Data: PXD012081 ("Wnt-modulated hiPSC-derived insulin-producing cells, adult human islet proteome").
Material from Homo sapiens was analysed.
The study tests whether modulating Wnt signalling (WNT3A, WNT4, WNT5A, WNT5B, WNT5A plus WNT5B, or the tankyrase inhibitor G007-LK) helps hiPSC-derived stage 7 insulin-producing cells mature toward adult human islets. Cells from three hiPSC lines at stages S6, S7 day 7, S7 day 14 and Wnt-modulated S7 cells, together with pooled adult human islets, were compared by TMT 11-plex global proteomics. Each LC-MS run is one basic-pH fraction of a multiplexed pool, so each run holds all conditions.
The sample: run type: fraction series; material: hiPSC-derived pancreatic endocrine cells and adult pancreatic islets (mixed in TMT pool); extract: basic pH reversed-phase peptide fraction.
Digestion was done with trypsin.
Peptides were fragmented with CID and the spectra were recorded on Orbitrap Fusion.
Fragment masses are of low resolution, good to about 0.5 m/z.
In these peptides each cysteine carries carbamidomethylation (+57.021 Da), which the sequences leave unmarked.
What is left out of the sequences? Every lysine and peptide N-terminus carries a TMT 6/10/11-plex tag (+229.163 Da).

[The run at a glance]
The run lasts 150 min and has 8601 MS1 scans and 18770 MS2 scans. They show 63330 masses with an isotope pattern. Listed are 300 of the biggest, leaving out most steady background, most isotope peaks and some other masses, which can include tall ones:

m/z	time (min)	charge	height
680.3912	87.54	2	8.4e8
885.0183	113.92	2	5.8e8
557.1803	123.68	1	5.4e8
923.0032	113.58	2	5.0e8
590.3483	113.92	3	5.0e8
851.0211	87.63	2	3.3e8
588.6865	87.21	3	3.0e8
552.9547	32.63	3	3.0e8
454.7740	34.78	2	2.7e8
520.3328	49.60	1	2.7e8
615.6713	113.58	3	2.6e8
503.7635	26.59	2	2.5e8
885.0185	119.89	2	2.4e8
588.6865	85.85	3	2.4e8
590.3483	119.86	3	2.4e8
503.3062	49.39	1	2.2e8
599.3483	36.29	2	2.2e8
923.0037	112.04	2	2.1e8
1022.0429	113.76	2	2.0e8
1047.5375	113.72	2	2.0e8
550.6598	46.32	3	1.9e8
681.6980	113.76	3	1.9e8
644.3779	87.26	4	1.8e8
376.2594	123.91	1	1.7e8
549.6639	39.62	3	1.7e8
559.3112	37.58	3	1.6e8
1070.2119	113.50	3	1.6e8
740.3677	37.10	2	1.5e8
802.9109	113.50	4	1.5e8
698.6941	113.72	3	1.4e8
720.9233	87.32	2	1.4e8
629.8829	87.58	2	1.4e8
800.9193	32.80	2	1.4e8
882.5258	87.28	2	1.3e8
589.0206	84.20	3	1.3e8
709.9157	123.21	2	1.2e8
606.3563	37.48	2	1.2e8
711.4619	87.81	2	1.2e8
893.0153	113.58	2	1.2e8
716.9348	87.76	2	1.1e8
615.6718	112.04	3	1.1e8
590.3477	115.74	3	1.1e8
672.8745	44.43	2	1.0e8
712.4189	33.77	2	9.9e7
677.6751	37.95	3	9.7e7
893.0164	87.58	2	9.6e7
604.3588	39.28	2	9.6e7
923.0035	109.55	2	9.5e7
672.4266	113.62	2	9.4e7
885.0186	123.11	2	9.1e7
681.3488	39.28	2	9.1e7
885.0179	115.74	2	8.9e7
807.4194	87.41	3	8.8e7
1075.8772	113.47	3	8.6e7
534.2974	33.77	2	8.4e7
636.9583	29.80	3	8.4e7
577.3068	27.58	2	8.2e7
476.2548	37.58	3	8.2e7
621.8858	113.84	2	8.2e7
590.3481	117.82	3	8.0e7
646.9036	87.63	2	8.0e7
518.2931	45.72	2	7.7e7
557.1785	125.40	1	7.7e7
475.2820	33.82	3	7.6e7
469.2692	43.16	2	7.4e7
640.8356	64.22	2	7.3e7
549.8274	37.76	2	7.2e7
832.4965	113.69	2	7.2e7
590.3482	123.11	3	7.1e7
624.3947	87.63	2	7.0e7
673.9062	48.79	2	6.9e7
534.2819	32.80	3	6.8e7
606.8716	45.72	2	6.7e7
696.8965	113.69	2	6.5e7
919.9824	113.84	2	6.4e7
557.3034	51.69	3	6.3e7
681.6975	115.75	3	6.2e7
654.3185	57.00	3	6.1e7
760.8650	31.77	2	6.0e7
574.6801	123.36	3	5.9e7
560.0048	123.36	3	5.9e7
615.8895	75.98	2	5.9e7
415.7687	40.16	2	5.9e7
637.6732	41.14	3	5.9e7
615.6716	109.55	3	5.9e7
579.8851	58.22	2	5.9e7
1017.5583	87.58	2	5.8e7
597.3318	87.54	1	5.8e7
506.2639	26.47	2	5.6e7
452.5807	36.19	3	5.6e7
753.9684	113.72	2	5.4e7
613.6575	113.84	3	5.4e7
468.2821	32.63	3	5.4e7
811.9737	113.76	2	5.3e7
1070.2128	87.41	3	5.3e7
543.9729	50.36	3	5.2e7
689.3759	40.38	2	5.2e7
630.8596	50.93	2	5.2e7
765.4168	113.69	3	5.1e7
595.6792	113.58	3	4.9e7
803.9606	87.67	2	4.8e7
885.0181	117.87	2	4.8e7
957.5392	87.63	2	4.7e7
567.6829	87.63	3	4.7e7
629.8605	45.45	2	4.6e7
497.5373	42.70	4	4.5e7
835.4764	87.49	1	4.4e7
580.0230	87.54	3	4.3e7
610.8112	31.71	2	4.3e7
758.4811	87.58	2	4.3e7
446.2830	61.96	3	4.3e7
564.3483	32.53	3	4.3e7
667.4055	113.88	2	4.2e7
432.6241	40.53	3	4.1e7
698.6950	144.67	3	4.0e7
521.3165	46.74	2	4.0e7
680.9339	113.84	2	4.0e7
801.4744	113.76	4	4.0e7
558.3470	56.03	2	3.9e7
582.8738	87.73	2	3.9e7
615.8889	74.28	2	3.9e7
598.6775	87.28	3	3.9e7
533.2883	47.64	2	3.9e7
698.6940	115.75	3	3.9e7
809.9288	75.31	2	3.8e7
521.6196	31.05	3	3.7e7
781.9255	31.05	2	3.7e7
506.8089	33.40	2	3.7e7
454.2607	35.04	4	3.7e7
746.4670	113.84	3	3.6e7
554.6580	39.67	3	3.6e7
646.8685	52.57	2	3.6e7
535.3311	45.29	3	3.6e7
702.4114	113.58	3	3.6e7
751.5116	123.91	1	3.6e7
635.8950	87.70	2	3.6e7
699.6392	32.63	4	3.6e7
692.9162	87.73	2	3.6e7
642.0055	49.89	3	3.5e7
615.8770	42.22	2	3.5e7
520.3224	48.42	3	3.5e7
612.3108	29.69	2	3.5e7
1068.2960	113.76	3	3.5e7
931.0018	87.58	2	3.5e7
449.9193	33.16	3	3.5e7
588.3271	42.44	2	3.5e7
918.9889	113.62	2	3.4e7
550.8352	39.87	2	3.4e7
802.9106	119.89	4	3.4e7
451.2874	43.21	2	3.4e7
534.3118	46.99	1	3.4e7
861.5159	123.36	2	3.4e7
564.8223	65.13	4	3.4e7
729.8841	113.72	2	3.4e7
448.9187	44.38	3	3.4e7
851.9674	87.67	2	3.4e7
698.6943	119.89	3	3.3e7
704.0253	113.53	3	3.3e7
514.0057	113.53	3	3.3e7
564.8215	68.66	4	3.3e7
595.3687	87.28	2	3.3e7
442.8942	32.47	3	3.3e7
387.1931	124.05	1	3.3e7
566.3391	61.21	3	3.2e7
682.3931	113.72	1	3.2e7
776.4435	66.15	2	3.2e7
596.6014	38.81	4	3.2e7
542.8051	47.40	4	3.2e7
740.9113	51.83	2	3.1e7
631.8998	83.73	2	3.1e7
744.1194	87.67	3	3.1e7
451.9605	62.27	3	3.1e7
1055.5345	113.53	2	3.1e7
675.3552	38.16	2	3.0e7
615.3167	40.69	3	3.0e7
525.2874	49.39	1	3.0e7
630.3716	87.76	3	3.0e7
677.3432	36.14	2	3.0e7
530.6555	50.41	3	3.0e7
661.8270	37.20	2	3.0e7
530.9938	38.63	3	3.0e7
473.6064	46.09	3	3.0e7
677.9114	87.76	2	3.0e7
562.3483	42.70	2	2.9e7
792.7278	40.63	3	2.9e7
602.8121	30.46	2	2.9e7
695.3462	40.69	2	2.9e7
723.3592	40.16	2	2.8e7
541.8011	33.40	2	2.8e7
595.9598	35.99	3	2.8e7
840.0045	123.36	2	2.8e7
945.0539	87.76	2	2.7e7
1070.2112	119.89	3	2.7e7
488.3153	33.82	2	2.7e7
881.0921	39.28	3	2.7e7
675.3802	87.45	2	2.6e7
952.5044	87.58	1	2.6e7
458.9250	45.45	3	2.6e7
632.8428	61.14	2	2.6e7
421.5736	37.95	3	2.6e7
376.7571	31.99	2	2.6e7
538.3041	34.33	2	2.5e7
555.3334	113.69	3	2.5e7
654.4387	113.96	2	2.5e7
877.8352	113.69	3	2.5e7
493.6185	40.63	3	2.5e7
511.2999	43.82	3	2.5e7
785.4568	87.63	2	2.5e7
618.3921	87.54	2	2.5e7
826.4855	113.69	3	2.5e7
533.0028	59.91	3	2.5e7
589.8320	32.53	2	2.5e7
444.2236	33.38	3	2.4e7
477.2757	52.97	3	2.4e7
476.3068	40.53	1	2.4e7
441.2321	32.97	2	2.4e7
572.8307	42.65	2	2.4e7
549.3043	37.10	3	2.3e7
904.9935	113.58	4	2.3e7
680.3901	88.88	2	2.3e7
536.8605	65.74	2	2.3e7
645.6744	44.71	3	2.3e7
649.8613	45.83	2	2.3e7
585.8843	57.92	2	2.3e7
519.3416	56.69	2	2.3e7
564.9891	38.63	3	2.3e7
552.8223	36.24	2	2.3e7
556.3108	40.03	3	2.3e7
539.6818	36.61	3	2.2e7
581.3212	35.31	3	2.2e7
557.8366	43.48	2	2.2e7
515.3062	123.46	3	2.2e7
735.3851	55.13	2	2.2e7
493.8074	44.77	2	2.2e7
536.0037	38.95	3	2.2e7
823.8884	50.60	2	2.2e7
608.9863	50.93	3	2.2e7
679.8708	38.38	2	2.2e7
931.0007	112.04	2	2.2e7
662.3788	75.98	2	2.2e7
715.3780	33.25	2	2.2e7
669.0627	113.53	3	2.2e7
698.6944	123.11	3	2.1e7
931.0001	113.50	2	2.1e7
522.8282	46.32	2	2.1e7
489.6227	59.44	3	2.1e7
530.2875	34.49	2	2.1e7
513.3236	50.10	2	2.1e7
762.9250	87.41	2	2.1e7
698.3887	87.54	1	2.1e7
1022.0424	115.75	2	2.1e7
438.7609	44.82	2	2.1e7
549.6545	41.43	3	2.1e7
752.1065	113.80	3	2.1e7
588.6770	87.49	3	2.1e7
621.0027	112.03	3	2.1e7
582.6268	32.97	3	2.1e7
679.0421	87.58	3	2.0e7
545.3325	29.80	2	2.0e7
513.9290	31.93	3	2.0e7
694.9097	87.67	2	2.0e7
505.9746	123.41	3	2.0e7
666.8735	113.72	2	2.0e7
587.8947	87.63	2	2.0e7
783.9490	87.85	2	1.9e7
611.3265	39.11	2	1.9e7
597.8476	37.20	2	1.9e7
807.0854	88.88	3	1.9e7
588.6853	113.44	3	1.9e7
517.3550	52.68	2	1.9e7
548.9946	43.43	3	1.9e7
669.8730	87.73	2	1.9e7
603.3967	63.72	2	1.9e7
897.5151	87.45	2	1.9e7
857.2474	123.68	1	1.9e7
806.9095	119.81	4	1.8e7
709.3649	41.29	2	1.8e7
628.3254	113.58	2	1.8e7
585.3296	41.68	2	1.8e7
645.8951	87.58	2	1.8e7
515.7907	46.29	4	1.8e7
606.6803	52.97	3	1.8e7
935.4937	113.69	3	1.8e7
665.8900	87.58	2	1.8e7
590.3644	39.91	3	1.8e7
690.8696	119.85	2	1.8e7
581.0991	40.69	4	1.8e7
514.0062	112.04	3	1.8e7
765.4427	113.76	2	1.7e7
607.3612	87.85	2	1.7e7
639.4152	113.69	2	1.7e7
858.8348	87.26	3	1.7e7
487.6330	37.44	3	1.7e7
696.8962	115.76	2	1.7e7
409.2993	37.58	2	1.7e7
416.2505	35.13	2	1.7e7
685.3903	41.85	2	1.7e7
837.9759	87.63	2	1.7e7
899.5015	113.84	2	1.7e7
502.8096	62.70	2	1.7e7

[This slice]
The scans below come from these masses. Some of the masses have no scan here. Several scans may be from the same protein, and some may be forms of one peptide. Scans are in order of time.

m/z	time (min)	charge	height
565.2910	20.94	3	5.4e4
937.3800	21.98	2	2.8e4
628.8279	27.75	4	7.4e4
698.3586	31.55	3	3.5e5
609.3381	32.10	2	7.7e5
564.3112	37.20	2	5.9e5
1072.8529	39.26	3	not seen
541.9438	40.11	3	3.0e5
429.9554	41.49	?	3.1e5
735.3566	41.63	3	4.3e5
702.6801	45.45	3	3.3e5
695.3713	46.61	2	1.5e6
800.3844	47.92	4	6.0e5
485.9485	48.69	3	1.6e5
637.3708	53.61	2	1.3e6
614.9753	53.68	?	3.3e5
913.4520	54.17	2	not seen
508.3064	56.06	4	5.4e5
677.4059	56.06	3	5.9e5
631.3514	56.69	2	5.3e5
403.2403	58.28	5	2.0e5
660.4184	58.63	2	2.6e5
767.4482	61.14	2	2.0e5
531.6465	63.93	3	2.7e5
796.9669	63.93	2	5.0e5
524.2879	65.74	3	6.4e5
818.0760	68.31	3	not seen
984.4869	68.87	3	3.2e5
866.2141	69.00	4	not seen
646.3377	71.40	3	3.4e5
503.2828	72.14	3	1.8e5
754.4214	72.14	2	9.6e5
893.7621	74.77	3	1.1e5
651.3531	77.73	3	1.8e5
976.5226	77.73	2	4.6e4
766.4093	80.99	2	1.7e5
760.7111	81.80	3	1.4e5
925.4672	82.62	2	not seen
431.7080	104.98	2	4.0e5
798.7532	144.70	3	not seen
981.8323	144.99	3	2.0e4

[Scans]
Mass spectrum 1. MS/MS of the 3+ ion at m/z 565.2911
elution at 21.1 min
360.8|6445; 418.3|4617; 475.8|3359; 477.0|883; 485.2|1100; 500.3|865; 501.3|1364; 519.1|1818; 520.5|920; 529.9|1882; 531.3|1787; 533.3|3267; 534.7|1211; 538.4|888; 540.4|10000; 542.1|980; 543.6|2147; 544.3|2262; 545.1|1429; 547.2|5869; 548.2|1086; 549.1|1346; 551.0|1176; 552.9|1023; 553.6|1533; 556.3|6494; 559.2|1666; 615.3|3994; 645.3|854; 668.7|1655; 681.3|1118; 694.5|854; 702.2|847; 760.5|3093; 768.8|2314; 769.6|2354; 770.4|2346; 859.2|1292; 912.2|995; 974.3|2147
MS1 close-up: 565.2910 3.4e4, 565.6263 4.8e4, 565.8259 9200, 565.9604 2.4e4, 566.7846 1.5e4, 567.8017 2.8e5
Interpretation: QAADEDDKGMR, 99%
From: Protein PRRC2A (PRRC2A, P48634)
Peak identities:
- y7^3+ or y4^2+, 360.8
- y5^2+, 418.3
- y6^2+, 475.8
- b3, 500.3
- y7^2+, 540.4
- precursor-H2O^3+, 559.2
- b4, 615.3
- y10^2+, 668.7
- b10^2+, 760.5
- b6, 859.2
- b7, 974.3

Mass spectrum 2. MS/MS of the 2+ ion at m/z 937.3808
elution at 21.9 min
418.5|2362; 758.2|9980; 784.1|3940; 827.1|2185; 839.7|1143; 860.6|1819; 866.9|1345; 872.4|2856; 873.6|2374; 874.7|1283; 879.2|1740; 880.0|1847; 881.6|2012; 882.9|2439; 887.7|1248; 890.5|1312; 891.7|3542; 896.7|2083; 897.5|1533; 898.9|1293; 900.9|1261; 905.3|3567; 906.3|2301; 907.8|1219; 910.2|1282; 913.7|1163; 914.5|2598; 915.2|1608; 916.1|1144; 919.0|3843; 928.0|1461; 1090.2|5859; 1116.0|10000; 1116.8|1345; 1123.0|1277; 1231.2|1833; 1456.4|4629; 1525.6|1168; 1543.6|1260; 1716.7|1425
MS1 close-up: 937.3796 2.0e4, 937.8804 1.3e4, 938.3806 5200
Interpretation: TSPGADGCDTMCCGR, 90%
From: Protein Wnt-7b (WNT7B, P56706)
Peak identities:
- b6, 758.2
- y6, 784.1
- precursor-H2O^2+, 928.0
- b9, 1090.2
- y9, 1116.0
- y9 M+1, 1116.8
- y10, 1231.2
- y13, 1456.4
- y14, 1543.6

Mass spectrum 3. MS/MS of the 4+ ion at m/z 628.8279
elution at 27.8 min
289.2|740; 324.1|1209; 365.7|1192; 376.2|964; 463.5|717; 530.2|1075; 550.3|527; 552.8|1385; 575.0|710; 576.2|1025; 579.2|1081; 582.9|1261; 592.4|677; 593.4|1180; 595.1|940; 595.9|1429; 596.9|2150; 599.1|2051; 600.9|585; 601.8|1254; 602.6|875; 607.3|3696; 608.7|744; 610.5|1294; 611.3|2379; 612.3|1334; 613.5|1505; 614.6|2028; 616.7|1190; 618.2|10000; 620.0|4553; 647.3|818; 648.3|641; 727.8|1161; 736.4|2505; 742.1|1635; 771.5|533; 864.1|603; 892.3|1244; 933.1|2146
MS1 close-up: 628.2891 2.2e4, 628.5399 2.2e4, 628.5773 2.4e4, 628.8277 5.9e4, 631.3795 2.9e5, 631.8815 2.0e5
Interpretation: no peptide assigned

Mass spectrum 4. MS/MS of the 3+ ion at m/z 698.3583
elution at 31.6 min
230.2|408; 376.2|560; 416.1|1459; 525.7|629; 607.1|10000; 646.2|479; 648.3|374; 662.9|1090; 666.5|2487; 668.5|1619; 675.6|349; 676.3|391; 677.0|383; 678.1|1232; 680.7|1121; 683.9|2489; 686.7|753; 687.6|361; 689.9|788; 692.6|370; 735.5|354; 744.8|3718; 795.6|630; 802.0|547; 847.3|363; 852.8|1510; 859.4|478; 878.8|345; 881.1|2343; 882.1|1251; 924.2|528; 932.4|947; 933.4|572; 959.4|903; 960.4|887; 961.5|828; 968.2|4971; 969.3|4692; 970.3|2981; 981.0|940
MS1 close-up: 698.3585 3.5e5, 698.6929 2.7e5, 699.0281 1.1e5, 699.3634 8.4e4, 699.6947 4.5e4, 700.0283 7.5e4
Interpretation: CTDCDYTTNKK, 99%
From: Zinc finger Y-chromosomal protein (ZFY, P08048) (or a close relative)
Peak identities:
- y1, 376.2
- y6^2+, 607.1
- b9^2+, 680.7
- precursor-H2O^3+, 692.6
- y8-H2O^2+, 735.5
- y8^2+, 744.8
- y9^2+, 802.0
- y10^2+, 852.8
- b10^2+, 859.4

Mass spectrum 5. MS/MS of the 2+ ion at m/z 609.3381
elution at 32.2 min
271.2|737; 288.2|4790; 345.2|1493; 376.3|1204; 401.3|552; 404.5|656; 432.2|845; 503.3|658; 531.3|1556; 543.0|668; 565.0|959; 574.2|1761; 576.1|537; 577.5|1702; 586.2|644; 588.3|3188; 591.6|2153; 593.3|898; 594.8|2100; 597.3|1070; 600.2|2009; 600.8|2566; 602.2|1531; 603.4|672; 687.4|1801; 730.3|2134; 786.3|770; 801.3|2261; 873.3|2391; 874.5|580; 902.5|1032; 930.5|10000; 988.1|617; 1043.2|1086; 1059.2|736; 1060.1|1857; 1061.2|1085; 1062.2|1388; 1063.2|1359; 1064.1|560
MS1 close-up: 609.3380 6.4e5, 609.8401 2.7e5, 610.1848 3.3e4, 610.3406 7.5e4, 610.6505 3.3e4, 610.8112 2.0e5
Interpretation: DSVAQAELR, 99%
From: Leucine-rich repeat-containing protein 14 (LRRC14, Q15048)
Peak identities:
- y2-NH3, 271.2
- y2, 288.2
- b1, 345.2
- b2, 432.2
- a3, 503.3
- b3, 531.3
- precursor-H2O^2+, 600.2
- b4, 602.2
- y6, 687.4
- b5, 730.3
- y7, 786.3
- b6, 801.3
- y8, 873.3
- y8 M+1, 874.5
- a7, 902.5
- b7, 930.5

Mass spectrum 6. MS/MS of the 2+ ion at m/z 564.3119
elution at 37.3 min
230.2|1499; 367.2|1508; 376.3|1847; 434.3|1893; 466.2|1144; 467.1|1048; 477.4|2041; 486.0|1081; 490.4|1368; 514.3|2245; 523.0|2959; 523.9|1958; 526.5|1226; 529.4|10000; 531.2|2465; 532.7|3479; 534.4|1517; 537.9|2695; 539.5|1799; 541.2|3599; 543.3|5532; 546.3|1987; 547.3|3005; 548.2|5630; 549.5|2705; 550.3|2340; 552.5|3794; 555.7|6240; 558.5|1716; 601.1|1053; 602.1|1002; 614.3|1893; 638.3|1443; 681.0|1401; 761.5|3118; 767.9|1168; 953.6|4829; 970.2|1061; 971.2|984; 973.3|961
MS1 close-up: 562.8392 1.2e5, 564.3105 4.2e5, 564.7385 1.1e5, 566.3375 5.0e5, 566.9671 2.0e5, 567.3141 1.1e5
Interpretation: HFPNIDR, 75%
From: Cytoplasmic dynein 1 heavy chain 1 (DYNC1H1, Q14204), if the peptide is right
Peak identities:
- b1, 367.2
- b6^2+, 477.4
- b2, 514.3
- precursor-H2O^2+, 555.7
- y5, 614.3
- y6, 761.5
- b6, 953.6

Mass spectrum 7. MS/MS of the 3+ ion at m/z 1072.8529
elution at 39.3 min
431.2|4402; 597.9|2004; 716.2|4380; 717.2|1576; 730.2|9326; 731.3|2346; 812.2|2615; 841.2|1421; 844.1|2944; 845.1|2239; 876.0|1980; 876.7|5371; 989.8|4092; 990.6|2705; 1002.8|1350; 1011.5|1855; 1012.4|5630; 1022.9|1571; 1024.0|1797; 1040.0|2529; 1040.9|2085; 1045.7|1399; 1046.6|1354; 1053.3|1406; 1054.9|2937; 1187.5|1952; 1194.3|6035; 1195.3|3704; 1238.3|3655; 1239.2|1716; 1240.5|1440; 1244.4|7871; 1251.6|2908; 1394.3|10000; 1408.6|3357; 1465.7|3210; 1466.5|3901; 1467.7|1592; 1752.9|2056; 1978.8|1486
Interpretation: GDRGDP(+15.99)GPAGLP(+15.99)GSQGAP(+15.99)GTPGPVGAP(+15.99)GDAGQR, 35%
From: Collagen alpha-2(V) chain (COL5A2, P05997), if the peptide is right
Peak identities:
- y4, 431.2
- y13^2+, 597.9
- y7, 716.2
- y7 M+1, 717.2
- b5, 730.2
- b5 M+1, 731.3
- b15^2+, 812.2
- b16^2+, 841.2
- y9, 844.1
- b17^2+, 876.7
- y22^2+, 989.8
- b20-H2O^2+, 1002.8
- b20^2+, 1012.4
- y27^2+ or b24^2+, 1187.5
- y13, 1194.3
- y13 M+1, 1195.3
- b11, 1238.3
- b11 M+1, 1239.2
- y28^2+, 1244.4
- b26^2+, 1251.6
- b13, 1408.6
- y16 or y32^2+, 1465.7
- y22, 1978.8

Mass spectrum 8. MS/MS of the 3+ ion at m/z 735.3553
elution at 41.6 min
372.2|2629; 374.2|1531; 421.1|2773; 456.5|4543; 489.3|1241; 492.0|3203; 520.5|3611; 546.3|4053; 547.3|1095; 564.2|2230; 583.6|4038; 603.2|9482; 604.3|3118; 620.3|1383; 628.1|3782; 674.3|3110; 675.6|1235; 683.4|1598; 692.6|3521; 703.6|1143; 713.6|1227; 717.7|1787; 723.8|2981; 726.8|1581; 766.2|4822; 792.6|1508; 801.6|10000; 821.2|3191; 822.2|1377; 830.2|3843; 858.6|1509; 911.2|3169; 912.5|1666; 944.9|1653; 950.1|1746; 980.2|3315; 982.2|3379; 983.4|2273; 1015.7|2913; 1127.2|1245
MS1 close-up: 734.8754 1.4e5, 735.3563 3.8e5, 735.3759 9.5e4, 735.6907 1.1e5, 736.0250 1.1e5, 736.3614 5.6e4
Interpretation: AAPGAGDAAAGSGAEFAGGDGAAR, 90%
From: Long-chain fatty acid transport protein 3 (SLC27A3, Q5K4L6)
Peak identities:
- b2, 372.2
- y4, 374.2
- y5, 489.3
- y6, 546.3
- y6 M+1, 547.3
- b12^2+, 564.2
- y7, 603.2
- y7 M+1, 604.3
- b14^2+, 628.1
- y8, 674.3
- b15^2+, 692.6
- b16^2+, 766.2
- b17^2+, 801.6
- y9, 821.2
- y9 M+1, 822.2
- b18^2+, 830.2
- b19^2+, 858.6
- b9, 911.2
- b21^2+, 944.9
- y10, 950.1
- b22^2+, 980.2
- b23^2+, 1015.7

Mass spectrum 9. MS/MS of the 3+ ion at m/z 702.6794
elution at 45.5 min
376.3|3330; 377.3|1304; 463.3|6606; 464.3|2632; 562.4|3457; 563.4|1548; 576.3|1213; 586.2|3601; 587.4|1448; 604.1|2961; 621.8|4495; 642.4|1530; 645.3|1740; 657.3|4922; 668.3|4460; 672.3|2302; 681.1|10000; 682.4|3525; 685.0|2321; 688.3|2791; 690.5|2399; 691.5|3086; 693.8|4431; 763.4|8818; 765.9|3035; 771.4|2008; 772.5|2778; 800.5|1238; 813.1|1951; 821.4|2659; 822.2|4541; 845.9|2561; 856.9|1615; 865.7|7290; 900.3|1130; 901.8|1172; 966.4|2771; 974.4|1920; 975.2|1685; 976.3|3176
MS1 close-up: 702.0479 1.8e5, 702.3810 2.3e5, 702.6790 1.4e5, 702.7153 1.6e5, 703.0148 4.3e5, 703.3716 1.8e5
Interpretation: EALVEECNRAECLQR, 90%
From: Hepatocyte nuclear factor 1-beta (HNF1B, P35680)
Peak identities:
- y4, 576.3
- y9^2+, 604.1
- b4, 642.4
- y10^2+, 668.3
- y5-NH3, 688.3
- b11^2+, 765.9
- b5, 771.4
- b12^2+, 845.9
- b14^2+, 966.4

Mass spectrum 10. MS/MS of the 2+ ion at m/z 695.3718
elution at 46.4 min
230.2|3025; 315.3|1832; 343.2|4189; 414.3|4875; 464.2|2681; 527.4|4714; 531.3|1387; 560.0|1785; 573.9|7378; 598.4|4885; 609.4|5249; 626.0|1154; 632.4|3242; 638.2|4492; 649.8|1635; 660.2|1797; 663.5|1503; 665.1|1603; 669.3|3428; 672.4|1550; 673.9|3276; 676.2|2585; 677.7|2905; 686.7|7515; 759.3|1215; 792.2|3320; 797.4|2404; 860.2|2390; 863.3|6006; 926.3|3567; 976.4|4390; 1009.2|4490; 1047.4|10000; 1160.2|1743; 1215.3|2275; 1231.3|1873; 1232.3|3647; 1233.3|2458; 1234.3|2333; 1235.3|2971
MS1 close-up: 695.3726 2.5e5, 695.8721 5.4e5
Interpretation: LALAAQECER, 99%
From: Valine--tRNA ligase, mitochondrial (VARS2, Q5ST30)
Peak identities:
- a1, 315.3
- b1, 343.2
- b2, 414.3
- y3, 464.2
- b3, 527.4
- b4, 598.4
- b5, 669.3
- precursor-H2O^2+, 686.7
- y6, 792.2
- b6, 797.4
- y7, 863.3
- b7, 926.3
- y8, 976.4
- y9, 1047.4

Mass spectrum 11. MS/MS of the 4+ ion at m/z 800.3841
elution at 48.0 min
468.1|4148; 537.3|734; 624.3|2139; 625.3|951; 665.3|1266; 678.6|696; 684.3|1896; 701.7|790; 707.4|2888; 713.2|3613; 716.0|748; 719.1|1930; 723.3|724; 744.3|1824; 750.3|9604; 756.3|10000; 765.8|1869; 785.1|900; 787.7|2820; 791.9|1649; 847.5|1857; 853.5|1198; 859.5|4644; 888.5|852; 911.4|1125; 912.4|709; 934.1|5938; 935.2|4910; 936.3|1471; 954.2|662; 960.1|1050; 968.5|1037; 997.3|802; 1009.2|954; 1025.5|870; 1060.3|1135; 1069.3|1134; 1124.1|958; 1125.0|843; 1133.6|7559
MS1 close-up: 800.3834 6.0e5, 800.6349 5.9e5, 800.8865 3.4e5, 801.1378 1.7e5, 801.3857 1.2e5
Interpretation: EHANDQQHIQVYENGGSQPNVSSQFR, 99%
From: Testis-expressed protein 10 (TEX10, Q9NXF1)
Peak identities:
- a2 or y8^2+, 468.1
- y4, 537.3
- y5, 624.3
- y5 M+1, 625.3
- b15^3+, 665.3
- b16^3+, 684.3
- b17^3+, 713.2
- b10^2+, 716.0
- y6, 723.3
- b21^3+, 859.5
- b22^3+, 888.5
- b13^2+ or b23-H2O^3+, 911.4
- y8, 934.1
- b14^2+, 968.5
- b15^2+, 997.3
- b16^2+, 1025.5
- b17^2+, 1069.3
- b18-H2O^2+, 1124.1

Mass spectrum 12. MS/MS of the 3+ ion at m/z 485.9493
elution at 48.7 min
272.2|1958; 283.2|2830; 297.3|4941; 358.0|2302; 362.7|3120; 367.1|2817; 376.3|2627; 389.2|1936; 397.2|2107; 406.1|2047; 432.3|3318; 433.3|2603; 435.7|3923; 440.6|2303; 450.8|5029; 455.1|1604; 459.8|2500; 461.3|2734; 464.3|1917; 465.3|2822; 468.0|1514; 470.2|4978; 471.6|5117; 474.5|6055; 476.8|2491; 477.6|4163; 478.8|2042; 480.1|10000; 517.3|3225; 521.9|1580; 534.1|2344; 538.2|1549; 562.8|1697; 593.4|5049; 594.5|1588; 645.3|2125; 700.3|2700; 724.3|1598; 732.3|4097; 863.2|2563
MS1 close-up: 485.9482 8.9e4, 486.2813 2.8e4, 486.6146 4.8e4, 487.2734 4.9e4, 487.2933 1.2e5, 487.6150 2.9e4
Interpretation: HLLMSQQTLR, 99%
From: Putative ribosome-binding factor A, mitochondrial (RBFA, Q8N0V3)
Peak identities:
- b3^2+, 297.3
- b4^2+, 362.7
- b1, 367.1
- y3, 389.2
- b5-H2O^2+, 397.2
- b5^2+, 406.1
- y7^2+, 432.3
- b6-H2O^2+, 461.3
- b6^2+, 470.2
- y4, 517.3
- b7^2+, 534.1
- b3, 593.4
- b3 M+1, 594.5
- y5, 645.3
- b4, 724.3
- y6, 732.3
- y7, 863.2

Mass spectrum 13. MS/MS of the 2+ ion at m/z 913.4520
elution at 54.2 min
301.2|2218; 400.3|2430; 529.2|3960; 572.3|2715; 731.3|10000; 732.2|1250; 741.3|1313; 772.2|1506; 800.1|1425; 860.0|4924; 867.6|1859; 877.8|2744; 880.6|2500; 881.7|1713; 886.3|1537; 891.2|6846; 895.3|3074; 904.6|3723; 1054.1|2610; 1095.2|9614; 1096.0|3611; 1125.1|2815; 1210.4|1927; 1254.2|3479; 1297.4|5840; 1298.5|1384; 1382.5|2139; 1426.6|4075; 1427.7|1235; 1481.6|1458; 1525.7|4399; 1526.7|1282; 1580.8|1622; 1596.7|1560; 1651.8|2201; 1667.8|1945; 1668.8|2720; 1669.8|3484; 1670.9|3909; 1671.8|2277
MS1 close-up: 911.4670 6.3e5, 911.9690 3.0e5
Interpretation: AVESDCYAEQVVAR, 99%
From: Semaphorin-4C (SEMA4C, Q9C0C4)
Peak identities:
- b1, 301.2
- b2, 400.3
- b3, 529.2
- y5, 572.3
- b5, 731.3
- b5 M+1, 732.2
- y7, 772.2
- b6, 891.2
- precursor-H2O^2+, 904.6
- y9, 1095.2
- y9 M+1, 1096.0
- y10, 1210.4
- y11, 1297.4
- y11 M+1, 1298.5
- b10, 1382.5
- y12, 1426.6
- y12 M+1, 1427.7
- b11, 1481.6
- y13, 1525.7
- y13 M+1, 1526.7
- b12, 1580.8
- b13, 1651.8

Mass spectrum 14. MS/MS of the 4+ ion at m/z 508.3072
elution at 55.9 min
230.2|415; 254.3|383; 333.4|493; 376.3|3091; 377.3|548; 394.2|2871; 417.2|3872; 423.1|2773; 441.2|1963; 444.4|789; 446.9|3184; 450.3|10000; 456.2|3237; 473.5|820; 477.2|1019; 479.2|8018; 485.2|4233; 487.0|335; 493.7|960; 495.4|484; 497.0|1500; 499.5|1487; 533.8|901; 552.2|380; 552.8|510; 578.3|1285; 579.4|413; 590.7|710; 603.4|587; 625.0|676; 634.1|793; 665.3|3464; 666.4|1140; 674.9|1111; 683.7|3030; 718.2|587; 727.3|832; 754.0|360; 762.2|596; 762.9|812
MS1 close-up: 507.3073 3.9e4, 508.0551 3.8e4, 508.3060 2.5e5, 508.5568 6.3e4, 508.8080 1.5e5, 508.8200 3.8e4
Interpretation: VKEHINSVSAMK, 99%
From: Cytoplasmic dynein 1 heavy chain 1 (DYNC1H1, Q14204)
Peak identities:
- y2^2+, 254.3
- y4^2+, 333.4
- y1, 376.3
- y1 M+1, 377.3
- b6^3+, 394.2
- b7^3+, 423.1
- b8^3+, 456.2
- b4^2+, 477.2
- b9^3+, 485.2
- b5^2+, 533.8
- y3, 578.3
- y3 M+1, 579.4
- b7-H2O^2+, 625.0
- b7^2+, 634.1
- y4, 665.3
- y4 M+1, 666.4
- b8^2+, 683.7
- b9^2+, 727.3
- b10^2+, 762.9

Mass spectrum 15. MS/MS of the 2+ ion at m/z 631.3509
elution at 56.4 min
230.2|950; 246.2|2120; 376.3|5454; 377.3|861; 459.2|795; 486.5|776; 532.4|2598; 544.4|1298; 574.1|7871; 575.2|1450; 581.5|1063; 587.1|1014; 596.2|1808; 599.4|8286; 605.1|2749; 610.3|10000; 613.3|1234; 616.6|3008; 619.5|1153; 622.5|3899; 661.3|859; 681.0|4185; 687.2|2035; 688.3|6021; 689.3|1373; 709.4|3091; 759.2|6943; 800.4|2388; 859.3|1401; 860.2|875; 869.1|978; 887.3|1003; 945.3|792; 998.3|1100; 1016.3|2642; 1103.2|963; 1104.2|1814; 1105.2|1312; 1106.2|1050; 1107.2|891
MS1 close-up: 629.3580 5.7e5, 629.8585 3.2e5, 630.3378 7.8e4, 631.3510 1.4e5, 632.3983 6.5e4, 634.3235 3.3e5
Interpretation: SAADLISQ(+0.98)AR, 99%
From: Dihydropyrimidinase-related protein 3 (DPYSL3, Q14195)
Peak identities:
- y2, 246.2
- b3, 459.2
- b4, 574.1
- precursor-H2O^2+, 622.5
- b5, 687.2
- y6, 688.3
- y6 M+1, 689.3
- b6, 800.4
- b7, 887.3
- y9, 945.3
- b8, 1016.3

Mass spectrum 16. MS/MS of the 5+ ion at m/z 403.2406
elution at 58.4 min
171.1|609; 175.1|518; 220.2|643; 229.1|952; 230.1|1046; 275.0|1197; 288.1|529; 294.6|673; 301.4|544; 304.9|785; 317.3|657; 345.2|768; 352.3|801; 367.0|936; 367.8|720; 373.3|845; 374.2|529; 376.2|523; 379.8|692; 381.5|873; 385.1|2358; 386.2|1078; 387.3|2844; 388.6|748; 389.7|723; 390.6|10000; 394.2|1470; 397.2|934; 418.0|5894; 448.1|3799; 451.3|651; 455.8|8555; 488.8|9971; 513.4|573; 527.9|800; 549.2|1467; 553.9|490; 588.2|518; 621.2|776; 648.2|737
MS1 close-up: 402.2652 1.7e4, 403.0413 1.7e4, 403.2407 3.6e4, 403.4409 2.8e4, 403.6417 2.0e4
Interpretation: no confident match

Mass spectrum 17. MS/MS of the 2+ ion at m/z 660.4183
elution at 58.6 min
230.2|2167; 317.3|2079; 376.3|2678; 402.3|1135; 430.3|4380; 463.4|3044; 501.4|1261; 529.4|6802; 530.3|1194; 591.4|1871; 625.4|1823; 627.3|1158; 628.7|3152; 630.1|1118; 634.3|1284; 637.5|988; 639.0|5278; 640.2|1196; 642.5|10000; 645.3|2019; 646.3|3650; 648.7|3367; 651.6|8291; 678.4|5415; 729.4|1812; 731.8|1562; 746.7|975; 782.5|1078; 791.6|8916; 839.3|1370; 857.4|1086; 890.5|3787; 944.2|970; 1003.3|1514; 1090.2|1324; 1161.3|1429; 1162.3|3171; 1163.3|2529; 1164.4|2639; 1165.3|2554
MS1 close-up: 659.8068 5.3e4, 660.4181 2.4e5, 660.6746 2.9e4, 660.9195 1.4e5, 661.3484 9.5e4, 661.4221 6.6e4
Interpretation: SLVLSQSK, 99%
From: Semaphorin-4C (SEMA4C, Q9C0C4)
Peak identities:
- b1, 317.3
- y1, 376.3
- a2, 402.3
- b2, 430.3
- y2, 463.4
- a3, 501.4
- b3, 529.4
- b3 M+1, 530.3
- y3, 591.4
- b4, 642.5
- precursor-H2O^2+, 651.6
- y4, 678.4
- b5, 729.4
- y5, 791.6
- b6, 857.4
- y6, 890.5

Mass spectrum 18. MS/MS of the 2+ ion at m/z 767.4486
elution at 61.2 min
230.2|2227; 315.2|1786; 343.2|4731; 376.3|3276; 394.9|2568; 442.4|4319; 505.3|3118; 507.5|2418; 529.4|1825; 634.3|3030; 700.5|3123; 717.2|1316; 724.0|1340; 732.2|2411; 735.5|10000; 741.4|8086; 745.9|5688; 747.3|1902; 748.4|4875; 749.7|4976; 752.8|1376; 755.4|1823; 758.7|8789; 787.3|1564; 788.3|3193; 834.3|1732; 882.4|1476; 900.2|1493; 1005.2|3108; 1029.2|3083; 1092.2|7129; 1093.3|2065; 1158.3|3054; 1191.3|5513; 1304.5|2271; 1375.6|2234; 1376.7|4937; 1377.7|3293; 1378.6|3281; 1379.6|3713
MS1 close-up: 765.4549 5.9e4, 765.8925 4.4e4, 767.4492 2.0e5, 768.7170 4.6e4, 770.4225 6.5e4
Interpretation: LVSGNSIEEK, 99%
From: E1A-binding protein p400 (EP400, Q96L91)
Peak identities:
- a1, 315.2
- b1, 343.2
- y1, 376.3
- b2, 442.4
- y2, 505.3
- b3, 529.4
- y3, 634.3
- b5, 700.5
- y4, 747.3
- precursor-H2O^2+, 758.7
- b6, 787.3
- y5, 834.3
- b7-H2O, 882.4
- b7, 900.2
- y7, 1005.2
- y8, 1092.2
- y8 M+1, 1093.3
- b9, 1158.3
- y9, 1191.3

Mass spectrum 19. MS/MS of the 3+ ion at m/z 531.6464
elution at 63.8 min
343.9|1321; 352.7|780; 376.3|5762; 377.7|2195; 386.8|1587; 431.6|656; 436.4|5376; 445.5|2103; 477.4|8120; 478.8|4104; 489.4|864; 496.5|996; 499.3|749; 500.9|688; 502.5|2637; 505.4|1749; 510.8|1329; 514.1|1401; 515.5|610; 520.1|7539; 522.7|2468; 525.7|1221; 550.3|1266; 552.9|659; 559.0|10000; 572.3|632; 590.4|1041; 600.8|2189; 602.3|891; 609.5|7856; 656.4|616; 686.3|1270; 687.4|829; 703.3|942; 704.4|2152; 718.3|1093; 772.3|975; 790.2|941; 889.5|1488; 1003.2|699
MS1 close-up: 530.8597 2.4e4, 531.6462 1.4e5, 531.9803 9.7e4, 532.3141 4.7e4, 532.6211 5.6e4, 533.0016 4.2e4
Interpretation: EGSVTSVNLTK, 99%
From: Aminoacylase-1 (ACY1, Q03154)
Peak identities:
- y1, 376.3
- b6-H2O^2+, 386.8
- b7-H2O^2+, 436.4
- b7^2+, 445.5
- y2, 477.4
- y7^2+, 496.5
- b8^2+, 502.5
- precursor-H2O^3+, 525.7
- b9^2+, 559.0
- y3, 590.4
- b4, 602.3
- b10^2+, 609.5
- b5, 703.3
- y4, 704.4
- b7, 889.5

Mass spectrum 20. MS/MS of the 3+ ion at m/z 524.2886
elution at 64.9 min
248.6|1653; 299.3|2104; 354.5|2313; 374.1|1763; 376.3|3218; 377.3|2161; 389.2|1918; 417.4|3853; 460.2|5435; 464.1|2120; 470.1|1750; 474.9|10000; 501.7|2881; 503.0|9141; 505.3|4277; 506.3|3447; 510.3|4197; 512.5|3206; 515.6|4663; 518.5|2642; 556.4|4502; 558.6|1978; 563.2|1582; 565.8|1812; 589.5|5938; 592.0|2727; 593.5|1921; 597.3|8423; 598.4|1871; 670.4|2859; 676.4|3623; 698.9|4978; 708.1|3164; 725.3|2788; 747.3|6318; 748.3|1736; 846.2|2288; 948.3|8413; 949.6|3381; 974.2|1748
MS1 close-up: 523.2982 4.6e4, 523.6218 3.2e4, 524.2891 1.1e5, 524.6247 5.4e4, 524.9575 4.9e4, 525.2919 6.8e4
Interpretation: EGFLAVQHAVDR, 99%
From: Phospholipid-transporting ATPase ABCA3 (ABCA3, Q99758)
Peak identities:
- y5^2+ or y8^3+, 299.3
- y3, 389.2
- y4, 460.2
- y9^2+, 505.3
- precursor-H2O^3+, 518.5
- b8^2+, 556.4
- b3, 563.2
- b9^2+, 592.0
- y5, 597.3
- y5 M+1, 598.4
- b4, 676.4
- b11^2+, 698.9
- y6, 725.3
- b5, 747.3
- b5 M+1, 748.3

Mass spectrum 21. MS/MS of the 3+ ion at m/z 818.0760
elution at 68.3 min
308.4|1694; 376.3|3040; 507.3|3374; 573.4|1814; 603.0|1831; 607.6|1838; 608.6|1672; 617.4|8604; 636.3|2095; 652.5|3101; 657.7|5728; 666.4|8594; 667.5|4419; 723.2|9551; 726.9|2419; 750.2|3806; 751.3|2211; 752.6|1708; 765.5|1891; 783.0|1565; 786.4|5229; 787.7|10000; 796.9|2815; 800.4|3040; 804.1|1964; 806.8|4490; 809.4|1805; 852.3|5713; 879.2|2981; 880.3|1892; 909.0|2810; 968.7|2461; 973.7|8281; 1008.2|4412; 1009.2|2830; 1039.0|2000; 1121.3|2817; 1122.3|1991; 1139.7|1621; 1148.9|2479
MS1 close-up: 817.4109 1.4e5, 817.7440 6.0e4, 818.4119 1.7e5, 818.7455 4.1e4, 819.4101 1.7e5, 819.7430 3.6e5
Interpretation: NRDVEMGNSVIEENEMK, 99%
From: Excitatory amino acid transporter 1 (SLC1A3, P43003)
Peak identities:
- b3^2+, 308.4
- y1, 376.3
- y2, 507.3
- b8^2+, 573.4
- b9-H2O^2+, 607.6
- y3, 636.3
- b10^2+, 666.4
- b11^2+, 723.2
- y4, 750.2
- y4 M+1, 751.3
- b12^2+, 787.7
- b13^2+, 852.3
- y5, 879.2
- y5 M+1, 880.3
- b14^2+, 909.0
- b15^2+, 973.7
- y6, 1008.2
- y6 M+1, 1009.2
- b16^2+, 1039.0
- y7, 1121.3
- y7 M+1, 1122.3

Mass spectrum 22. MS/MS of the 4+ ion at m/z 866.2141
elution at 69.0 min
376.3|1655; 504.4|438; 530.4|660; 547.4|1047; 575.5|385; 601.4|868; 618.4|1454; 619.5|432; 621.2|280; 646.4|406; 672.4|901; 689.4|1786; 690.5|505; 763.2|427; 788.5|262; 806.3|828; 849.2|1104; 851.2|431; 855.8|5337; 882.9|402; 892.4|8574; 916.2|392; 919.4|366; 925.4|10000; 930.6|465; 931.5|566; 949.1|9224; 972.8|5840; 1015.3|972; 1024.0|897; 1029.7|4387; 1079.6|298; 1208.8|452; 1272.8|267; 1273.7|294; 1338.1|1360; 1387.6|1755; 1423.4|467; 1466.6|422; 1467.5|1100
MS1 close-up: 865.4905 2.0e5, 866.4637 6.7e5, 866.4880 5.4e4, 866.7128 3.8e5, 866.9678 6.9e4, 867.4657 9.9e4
Interpretation: STTPM(+15.99)APGVFLTQRRPSVGSQSNQAGQGK, 90%
From: Histone lysine demethylase PHF8 (PHF8, Q9UPP1)
Peak identities:
- y1, 376.3
- y4-NH3, 601.4
- y4, 618.4
- y4 M+1, 619.5
- y5-NH3 or y17^3+, 672.4
- y5, 689.4
- y5 M+1, 690.5
- b24^3+, 925.4
- b25^3+, 949.1
- b28^3+, 1029.7
- y11-NH3, 1273.7
- b24^2+, 1387.6

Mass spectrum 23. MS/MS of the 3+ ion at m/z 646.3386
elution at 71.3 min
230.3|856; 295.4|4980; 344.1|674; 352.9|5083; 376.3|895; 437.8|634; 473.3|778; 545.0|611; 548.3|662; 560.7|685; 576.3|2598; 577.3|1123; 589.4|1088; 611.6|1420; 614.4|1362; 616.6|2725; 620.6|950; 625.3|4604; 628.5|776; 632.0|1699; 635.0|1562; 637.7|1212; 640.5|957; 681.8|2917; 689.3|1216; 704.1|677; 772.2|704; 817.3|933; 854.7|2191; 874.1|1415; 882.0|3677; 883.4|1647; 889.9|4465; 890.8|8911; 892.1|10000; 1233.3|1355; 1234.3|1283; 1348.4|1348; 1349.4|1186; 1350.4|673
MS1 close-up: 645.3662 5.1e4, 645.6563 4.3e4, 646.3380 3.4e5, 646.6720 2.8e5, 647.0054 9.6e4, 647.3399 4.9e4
Interpretation: GCEIQGMLDDKGR, 99%
From: RNA helicase aquarius (AQR, O60306)
Peak identities:
- y3^2+, 295.4
- y4^2+, 352.9
- b6^2+, 437.8
- y12-H2O^3+, 545.0
- a3, 548.3
- y8^2+, 560.7
- b3, 576.3
- b3 M+1, 577.3
- y3, 589.4
- y9^2+, 625.3
- precursor-H2O^3+, 640.5
- y10^2+, 681.8
- b4, 689.3
- b5, 817.3
- b12^2+, 882.0
- b9, 1233.3
- b9 M+1, 1234.3
- b10, 1348.4
- b10 M+1, 1349.4

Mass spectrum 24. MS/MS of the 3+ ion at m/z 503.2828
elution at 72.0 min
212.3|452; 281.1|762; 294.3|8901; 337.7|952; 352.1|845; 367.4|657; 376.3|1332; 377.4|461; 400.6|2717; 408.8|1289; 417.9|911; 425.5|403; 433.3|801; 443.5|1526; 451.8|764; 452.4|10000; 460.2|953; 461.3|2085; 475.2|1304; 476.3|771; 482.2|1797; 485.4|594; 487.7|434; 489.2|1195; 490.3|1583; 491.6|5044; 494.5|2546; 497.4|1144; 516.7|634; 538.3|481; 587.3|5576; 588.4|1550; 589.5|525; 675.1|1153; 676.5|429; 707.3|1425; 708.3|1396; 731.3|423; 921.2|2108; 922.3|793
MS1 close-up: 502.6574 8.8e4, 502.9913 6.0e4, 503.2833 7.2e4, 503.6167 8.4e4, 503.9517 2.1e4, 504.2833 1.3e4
Interpretation: MPFQTSPGGK, 99%
From: Methyl-CpG-binding protein 2 (MECP2, P51608)
Peak identities:
- y4^2+, 294.3
- y5^2+, 337.7
- y1, 376.3
- y1 M+1, 377.4
- b5-H2O^2+, 408.8
- b5^2+, 417.9
- y2, 433.3
- y7^2+, 452.4
- b6^2+, 461.3
- y3, 490.3
- precursor-H2O^3+, 497.4
- y8-H2O^2+, 516.7
- b8^2+, 538.3
- y4, 587.3
- y4 M+1, 588.4

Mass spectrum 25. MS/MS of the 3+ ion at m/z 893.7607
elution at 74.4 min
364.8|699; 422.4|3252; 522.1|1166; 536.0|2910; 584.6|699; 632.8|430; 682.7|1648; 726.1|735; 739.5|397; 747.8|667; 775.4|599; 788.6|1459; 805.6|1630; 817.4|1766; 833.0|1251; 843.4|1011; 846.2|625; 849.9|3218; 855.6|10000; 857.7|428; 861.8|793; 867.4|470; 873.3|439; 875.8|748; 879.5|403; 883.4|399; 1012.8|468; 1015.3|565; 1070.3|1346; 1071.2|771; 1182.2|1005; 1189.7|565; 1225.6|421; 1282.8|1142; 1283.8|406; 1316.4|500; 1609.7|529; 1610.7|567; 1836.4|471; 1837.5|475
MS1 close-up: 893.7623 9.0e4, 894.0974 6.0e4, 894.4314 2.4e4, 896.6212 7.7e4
Interpretation: RLNDN(+0.98)GGLPPVSVDTEESHDSNP, 95%
From: Isoform 2 of Neuronal-specific septin-3 (SEPTIN3, Q9UH03-2)
Peak identities:
- b4^2+, 364.8
- b5^2+, 422.4
- b8^2+, 536.0
- b9^2+, 584.6
- b10^2+, 632.8
- b11^2+, 682.7
- b12^2+, 726.1
- y14-H2O^2+, 747.8
- b13^2+, 775.4
- b20^3+, 788.6
- y15^2+, 805.6
- b21^3+, 817.4
- b14^2+, 833.0
- b5, 843.4
- b22^3+, 855.6
- y16^2+, 861.8
- b17^2+, 1012.8
- y9, 1015.3
- b8, 1070.3
- b8 M+1, 1071.2
- b20^2+, 1182.2
- b21^2+, 1225.6
- b22^2+, 1282.8
- y12, 1316.4
- y15, 1609.7
- y15 M+1, 1610.7

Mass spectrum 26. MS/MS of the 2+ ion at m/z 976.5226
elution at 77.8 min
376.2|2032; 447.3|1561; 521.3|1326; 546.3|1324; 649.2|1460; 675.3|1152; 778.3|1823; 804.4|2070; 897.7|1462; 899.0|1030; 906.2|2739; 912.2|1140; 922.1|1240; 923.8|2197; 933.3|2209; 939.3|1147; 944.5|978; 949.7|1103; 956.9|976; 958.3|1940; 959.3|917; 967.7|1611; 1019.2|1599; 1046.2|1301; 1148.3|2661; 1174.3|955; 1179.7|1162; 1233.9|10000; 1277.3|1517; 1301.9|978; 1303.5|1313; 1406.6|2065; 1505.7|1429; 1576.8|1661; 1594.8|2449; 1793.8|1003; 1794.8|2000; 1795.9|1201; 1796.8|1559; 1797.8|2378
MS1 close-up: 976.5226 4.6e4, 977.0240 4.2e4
Interpretation: QYQEQLEEEVAK, 99%
From: A-kinase anchor protein 9 (AKAP9, Q99996)
Peak identities:
- y1, 376.2
- y2, 447.3
- b2, 521.3
- y3, 546.3
- b3, 649.2
- y4, 675.3
- b4, 778.3
- y5, 804.4
- b5, 906.2
- y6, 933.3
- precursor-H2O^2+, 967.7
- b6, 1019.2
- b7, 1148.3
- y9, 1303.5
- b9, 1406.6
- b10, 1505.7
- b11, 1576.8
- y11, 1594.8

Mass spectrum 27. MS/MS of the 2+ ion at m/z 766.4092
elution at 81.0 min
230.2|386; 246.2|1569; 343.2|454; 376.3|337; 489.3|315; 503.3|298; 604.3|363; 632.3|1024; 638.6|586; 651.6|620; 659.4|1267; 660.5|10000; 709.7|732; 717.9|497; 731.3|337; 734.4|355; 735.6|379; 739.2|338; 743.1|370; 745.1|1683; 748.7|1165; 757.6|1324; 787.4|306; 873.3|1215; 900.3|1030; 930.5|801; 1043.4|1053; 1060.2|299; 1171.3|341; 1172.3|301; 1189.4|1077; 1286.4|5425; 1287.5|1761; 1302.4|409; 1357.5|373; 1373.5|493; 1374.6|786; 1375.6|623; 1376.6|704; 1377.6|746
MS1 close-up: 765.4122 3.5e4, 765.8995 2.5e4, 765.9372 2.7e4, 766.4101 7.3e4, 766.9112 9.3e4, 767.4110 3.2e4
Interpretation: LCELQGLQDAR, 99%
From: Octanoyl-[acyl-carrier-protein]:protein N-octanoyltransferase LIPT2, mitochondrial (LIPT2, A6NK58)
Peak identities:
- y2, 246.2
- b1, 343.2
- y4, 489.3
- b2, 503.3
- a3, 604.3
- b3, 632.3
- y6, 659.4
- b4, 745.1
- y7, 787.4
- b5, 873.3
- y8, 900.3
- b6, 930.5
- b7, 1043.4
- y10, 1189.4
- b9, 1286.4
- b9 M+1, 1287.5
- b10, 1357.5

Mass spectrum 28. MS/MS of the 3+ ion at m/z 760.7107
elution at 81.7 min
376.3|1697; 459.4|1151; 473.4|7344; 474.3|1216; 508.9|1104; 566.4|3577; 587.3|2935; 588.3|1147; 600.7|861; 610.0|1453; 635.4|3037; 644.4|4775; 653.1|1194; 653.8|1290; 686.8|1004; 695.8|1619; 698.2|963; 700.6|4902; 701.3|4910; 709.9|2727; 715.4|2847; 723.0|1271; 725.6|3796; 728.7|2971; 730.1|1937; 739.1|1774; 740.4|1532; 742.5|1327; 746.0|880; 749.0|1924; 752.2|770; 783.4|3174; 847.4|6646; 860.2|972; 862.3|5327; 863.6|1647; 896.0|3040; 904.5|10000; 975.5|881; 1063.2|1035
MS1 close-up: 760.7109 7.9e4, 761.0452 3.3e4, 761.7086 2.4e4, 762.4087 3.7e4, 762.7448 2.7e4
Interpretation: CSMDHGVDSSIFQNPK, 99%
From: Isoform 2 of Activating signal cointegrator 1 complex subunit 1 (ASCC1, Q8N9N2-2) (or a close relative)
Peak identities:
- y1, 376.3
- b6^2+, 459.4
- y2, 473.4
- y2 M+1, 474.3
- b7^2+, 508.9
- b8^2+, 566.4
- y3, 587.3
- y3 M+1, 588.3
- b9^2+, 610.0
- b10-H2O^2+, 644.4
- b10^2+, 653.8
- b11^2+, 709.9
- y4, 715.4
- b12^2+, 783.4
- b13^2+, 847.4
- b5, 860.2
- y5, 862.3
- b14^2+, 904.5
- y6, 975.5

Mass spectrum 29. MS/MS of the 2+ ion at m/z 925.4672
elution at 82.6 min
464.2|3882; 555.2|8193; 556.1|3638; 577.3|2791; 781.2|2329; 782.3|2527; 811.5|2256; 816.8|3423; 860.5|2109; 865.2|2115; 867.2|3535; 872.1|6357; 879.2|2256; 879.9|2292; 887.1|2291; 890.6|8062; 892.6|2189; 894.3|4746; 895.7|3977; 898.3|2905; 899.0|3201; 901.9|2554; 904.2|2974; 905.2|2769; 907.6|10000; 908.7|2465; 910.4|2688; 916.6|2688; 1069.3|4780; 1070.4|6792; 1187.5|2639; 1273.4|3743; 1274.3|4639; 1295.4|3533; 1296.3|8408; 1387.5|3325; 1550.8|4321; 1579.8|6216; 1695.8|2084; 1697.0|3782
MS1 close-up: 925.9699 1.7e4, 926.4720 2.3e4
Interpretation: AYLSSGGGFPEGPEPR, 90%
From: Splicing regulator ARVCF (ARVCF, O00192)
Peak identities:
- b2, 464.2
- y5, 555.2
- y5 M+1, 556.1
- b3, 577.3
- y7, 781.2
- b7, 865.2
- b8-H2O, 904.2
- y8-H2O, 910.4
- precursor-H2O^2+, 916.6
- b9, 1069.3
- y13, 1273.4
- b11, 1295.4

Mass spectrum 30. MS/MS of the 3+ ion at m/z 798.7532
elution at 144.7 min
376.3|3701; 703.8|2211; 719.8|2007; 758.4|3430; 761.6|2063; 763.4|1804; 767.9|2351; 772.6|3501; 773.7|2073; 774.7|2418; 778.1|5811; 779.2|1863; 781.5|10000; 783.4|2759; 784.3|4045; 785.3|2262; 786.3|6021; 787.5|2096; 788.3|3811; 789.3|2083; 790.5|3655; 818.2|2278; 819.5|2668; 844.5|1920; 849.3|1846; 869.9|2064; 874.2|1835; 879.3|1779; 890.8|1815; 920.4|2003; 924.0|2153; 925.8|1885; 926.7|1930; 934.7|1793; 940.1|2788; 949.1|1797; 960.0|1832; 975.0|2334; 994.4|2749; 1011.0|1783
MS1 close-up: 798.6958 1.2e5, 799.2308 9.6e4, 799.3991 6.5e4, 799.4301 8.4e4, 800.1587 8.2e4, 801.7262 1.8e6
Interpretation: unassigned

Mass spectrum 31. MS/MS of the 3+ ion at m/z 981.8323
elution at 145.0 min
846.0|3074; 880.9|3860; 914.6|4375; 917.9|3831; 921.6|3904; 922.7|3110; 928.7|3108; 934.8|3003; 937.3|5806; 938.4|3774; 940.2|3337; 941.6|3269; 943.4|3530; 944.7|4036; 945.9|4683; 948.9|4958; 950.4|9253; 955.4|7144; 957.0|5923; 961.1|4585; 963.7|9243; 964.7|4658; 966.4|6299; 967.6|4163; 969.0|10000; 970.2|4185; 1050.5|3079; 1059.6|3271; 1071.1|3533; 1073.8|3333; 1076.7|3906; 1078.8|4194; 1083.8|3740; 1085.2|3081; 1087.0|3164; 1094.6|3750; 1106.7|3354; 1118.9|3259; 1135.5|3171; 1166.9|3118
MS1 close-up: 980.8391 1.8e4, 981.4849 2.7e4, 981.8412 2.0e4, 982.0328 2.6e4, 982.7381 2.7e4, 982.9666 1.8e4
Interpretation: none found

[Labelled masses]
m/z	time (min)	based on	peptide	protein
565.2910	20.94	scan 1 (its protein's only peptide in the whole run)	QAADEDDKGMR	PRRC2A (rests on one peptide)
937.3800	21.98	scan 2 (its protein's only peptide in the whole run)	TSPGADGCDTMCCGR	WNT7B (rests on one peptide)
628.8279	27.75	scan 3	not assigned	-
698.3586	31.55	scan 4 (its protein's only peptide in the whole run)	CTDCDYTTNKK	ZFY (or a close relative) (rests on one peptide)
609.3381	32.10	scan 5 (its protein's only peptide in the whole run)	DSVAQAELR	LRRC14 (rests on one peptide)
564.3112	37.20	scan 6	HFPNIDR (uncertain)	DYNC1H1, if the peptide is right
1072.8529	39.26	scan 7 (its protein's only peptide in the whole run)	GDRGDP(+15.99)GPAGLP(+15.99)GSQGAP(+15.99)GTPGPVGAP(+15.99)GDAGQR (only a guess)	COL5A2, if the peptide is right (rests on one peptide)
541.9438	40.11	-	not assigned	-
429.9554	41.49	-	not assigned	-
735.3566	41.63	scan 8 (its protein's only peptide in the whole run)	AAPGAGDAAAGSGAEFAGGDGAAR	SLC27A3 (rests on one peptide)
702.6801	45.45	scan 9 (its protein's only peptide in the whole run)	EALVEECNRAECLQR	HNF1B (rests on one peptide)
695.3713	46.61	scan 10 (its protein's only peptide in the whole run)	LALAAQECER	VARS2 (rests on one peptide)
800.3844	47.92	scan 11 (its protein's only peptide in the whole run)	EHANDQQHIQVYENGGSQPNVSSQFR	TEX10 (rests on one peptide)
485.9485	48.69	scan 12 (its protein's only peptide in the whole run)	HLLMSQQTLR	RBFA (rests on one peptide)
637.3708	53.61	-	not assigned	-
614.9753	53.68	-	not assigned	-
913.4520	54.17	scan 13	AVESDCYAEQVVAR	SEMA4C
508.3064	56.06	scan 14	VKEHINSVSAMK	DYNC1H1
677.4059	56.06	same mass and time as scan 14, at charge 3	VKEHINSVSAMK	DYNC1H1
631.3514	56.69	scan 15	SAADLISQ(+0.98)AR	DPYSL3
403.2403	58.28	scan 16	not assigned	-
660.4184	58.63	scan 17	SLVLSQSK	SEMA4C
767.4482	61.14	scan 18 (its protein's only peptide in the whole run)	LVSGNSIEEK	EP400 (rests on one peptide)
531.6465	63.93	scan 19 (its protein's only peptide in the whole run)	EGSVTSVNLTK	ACY1 (rests on one peptide)
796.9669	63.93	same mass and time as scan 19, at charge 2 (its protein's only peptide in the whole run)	EGSVTSVNLTK	ACY1 (rests on one peptide)
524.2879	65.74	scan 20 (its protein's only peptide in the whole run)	EGFLAVQHAVDR	ABCA3 (rests on one peptide)
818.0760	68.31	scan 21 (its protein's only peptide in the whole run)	NRDVEMGNSVIEENEMK	SLC1A3 (rests on one peptide)
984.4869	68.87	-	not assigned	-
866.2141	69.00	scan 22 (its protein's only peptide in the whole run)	STTPM(+15.99)APGVFLTQRRPSVGSQSNQAGQGK	PHF8 (rests on one peptide)
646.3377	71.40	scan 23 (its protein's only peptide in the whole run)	GCEIQGMLDDKGR	AQR (rests on one peptide)
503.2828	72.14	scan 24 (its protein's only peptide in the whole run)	MPFQTSPGGK	MECP2 (rests on one peptide)
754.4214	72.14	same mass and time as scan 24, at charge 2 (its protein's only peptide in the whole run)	MPFQTSPGGK	MECP2 (rests on one peptide)
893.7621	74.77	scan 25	RLNDN(+0.98)GGLPPVSVDTEESHDSNP	SEPTIN3
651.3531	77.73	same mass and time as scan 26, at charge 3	QYQEQLEEEVAK	AKAP9
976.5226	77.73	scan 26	QYQEQLEEEVAK	AKAP9
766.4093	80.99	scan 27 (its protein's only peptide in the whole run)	LCELQGLQDAR	LIPT2 (rests on one peptide)
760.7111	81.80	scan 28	CSMDHGVDSSIFQNPK	ASCC1 (or a close relative)
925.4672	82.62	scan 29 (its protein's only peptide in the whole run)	AYLSSGGGFPEGPEPR	ARVCF (rests on one peptide)
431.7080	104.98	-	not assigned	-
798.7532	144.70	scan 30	not assigned	-
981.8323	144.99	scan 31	not assigned	-

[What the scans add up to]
- Scans 13 and 17: 2 peptides of Semaphorin-4C (SEMA4C, Q9C0C4). These scans cover residues 243-256 and 474-481 of its 833 residues.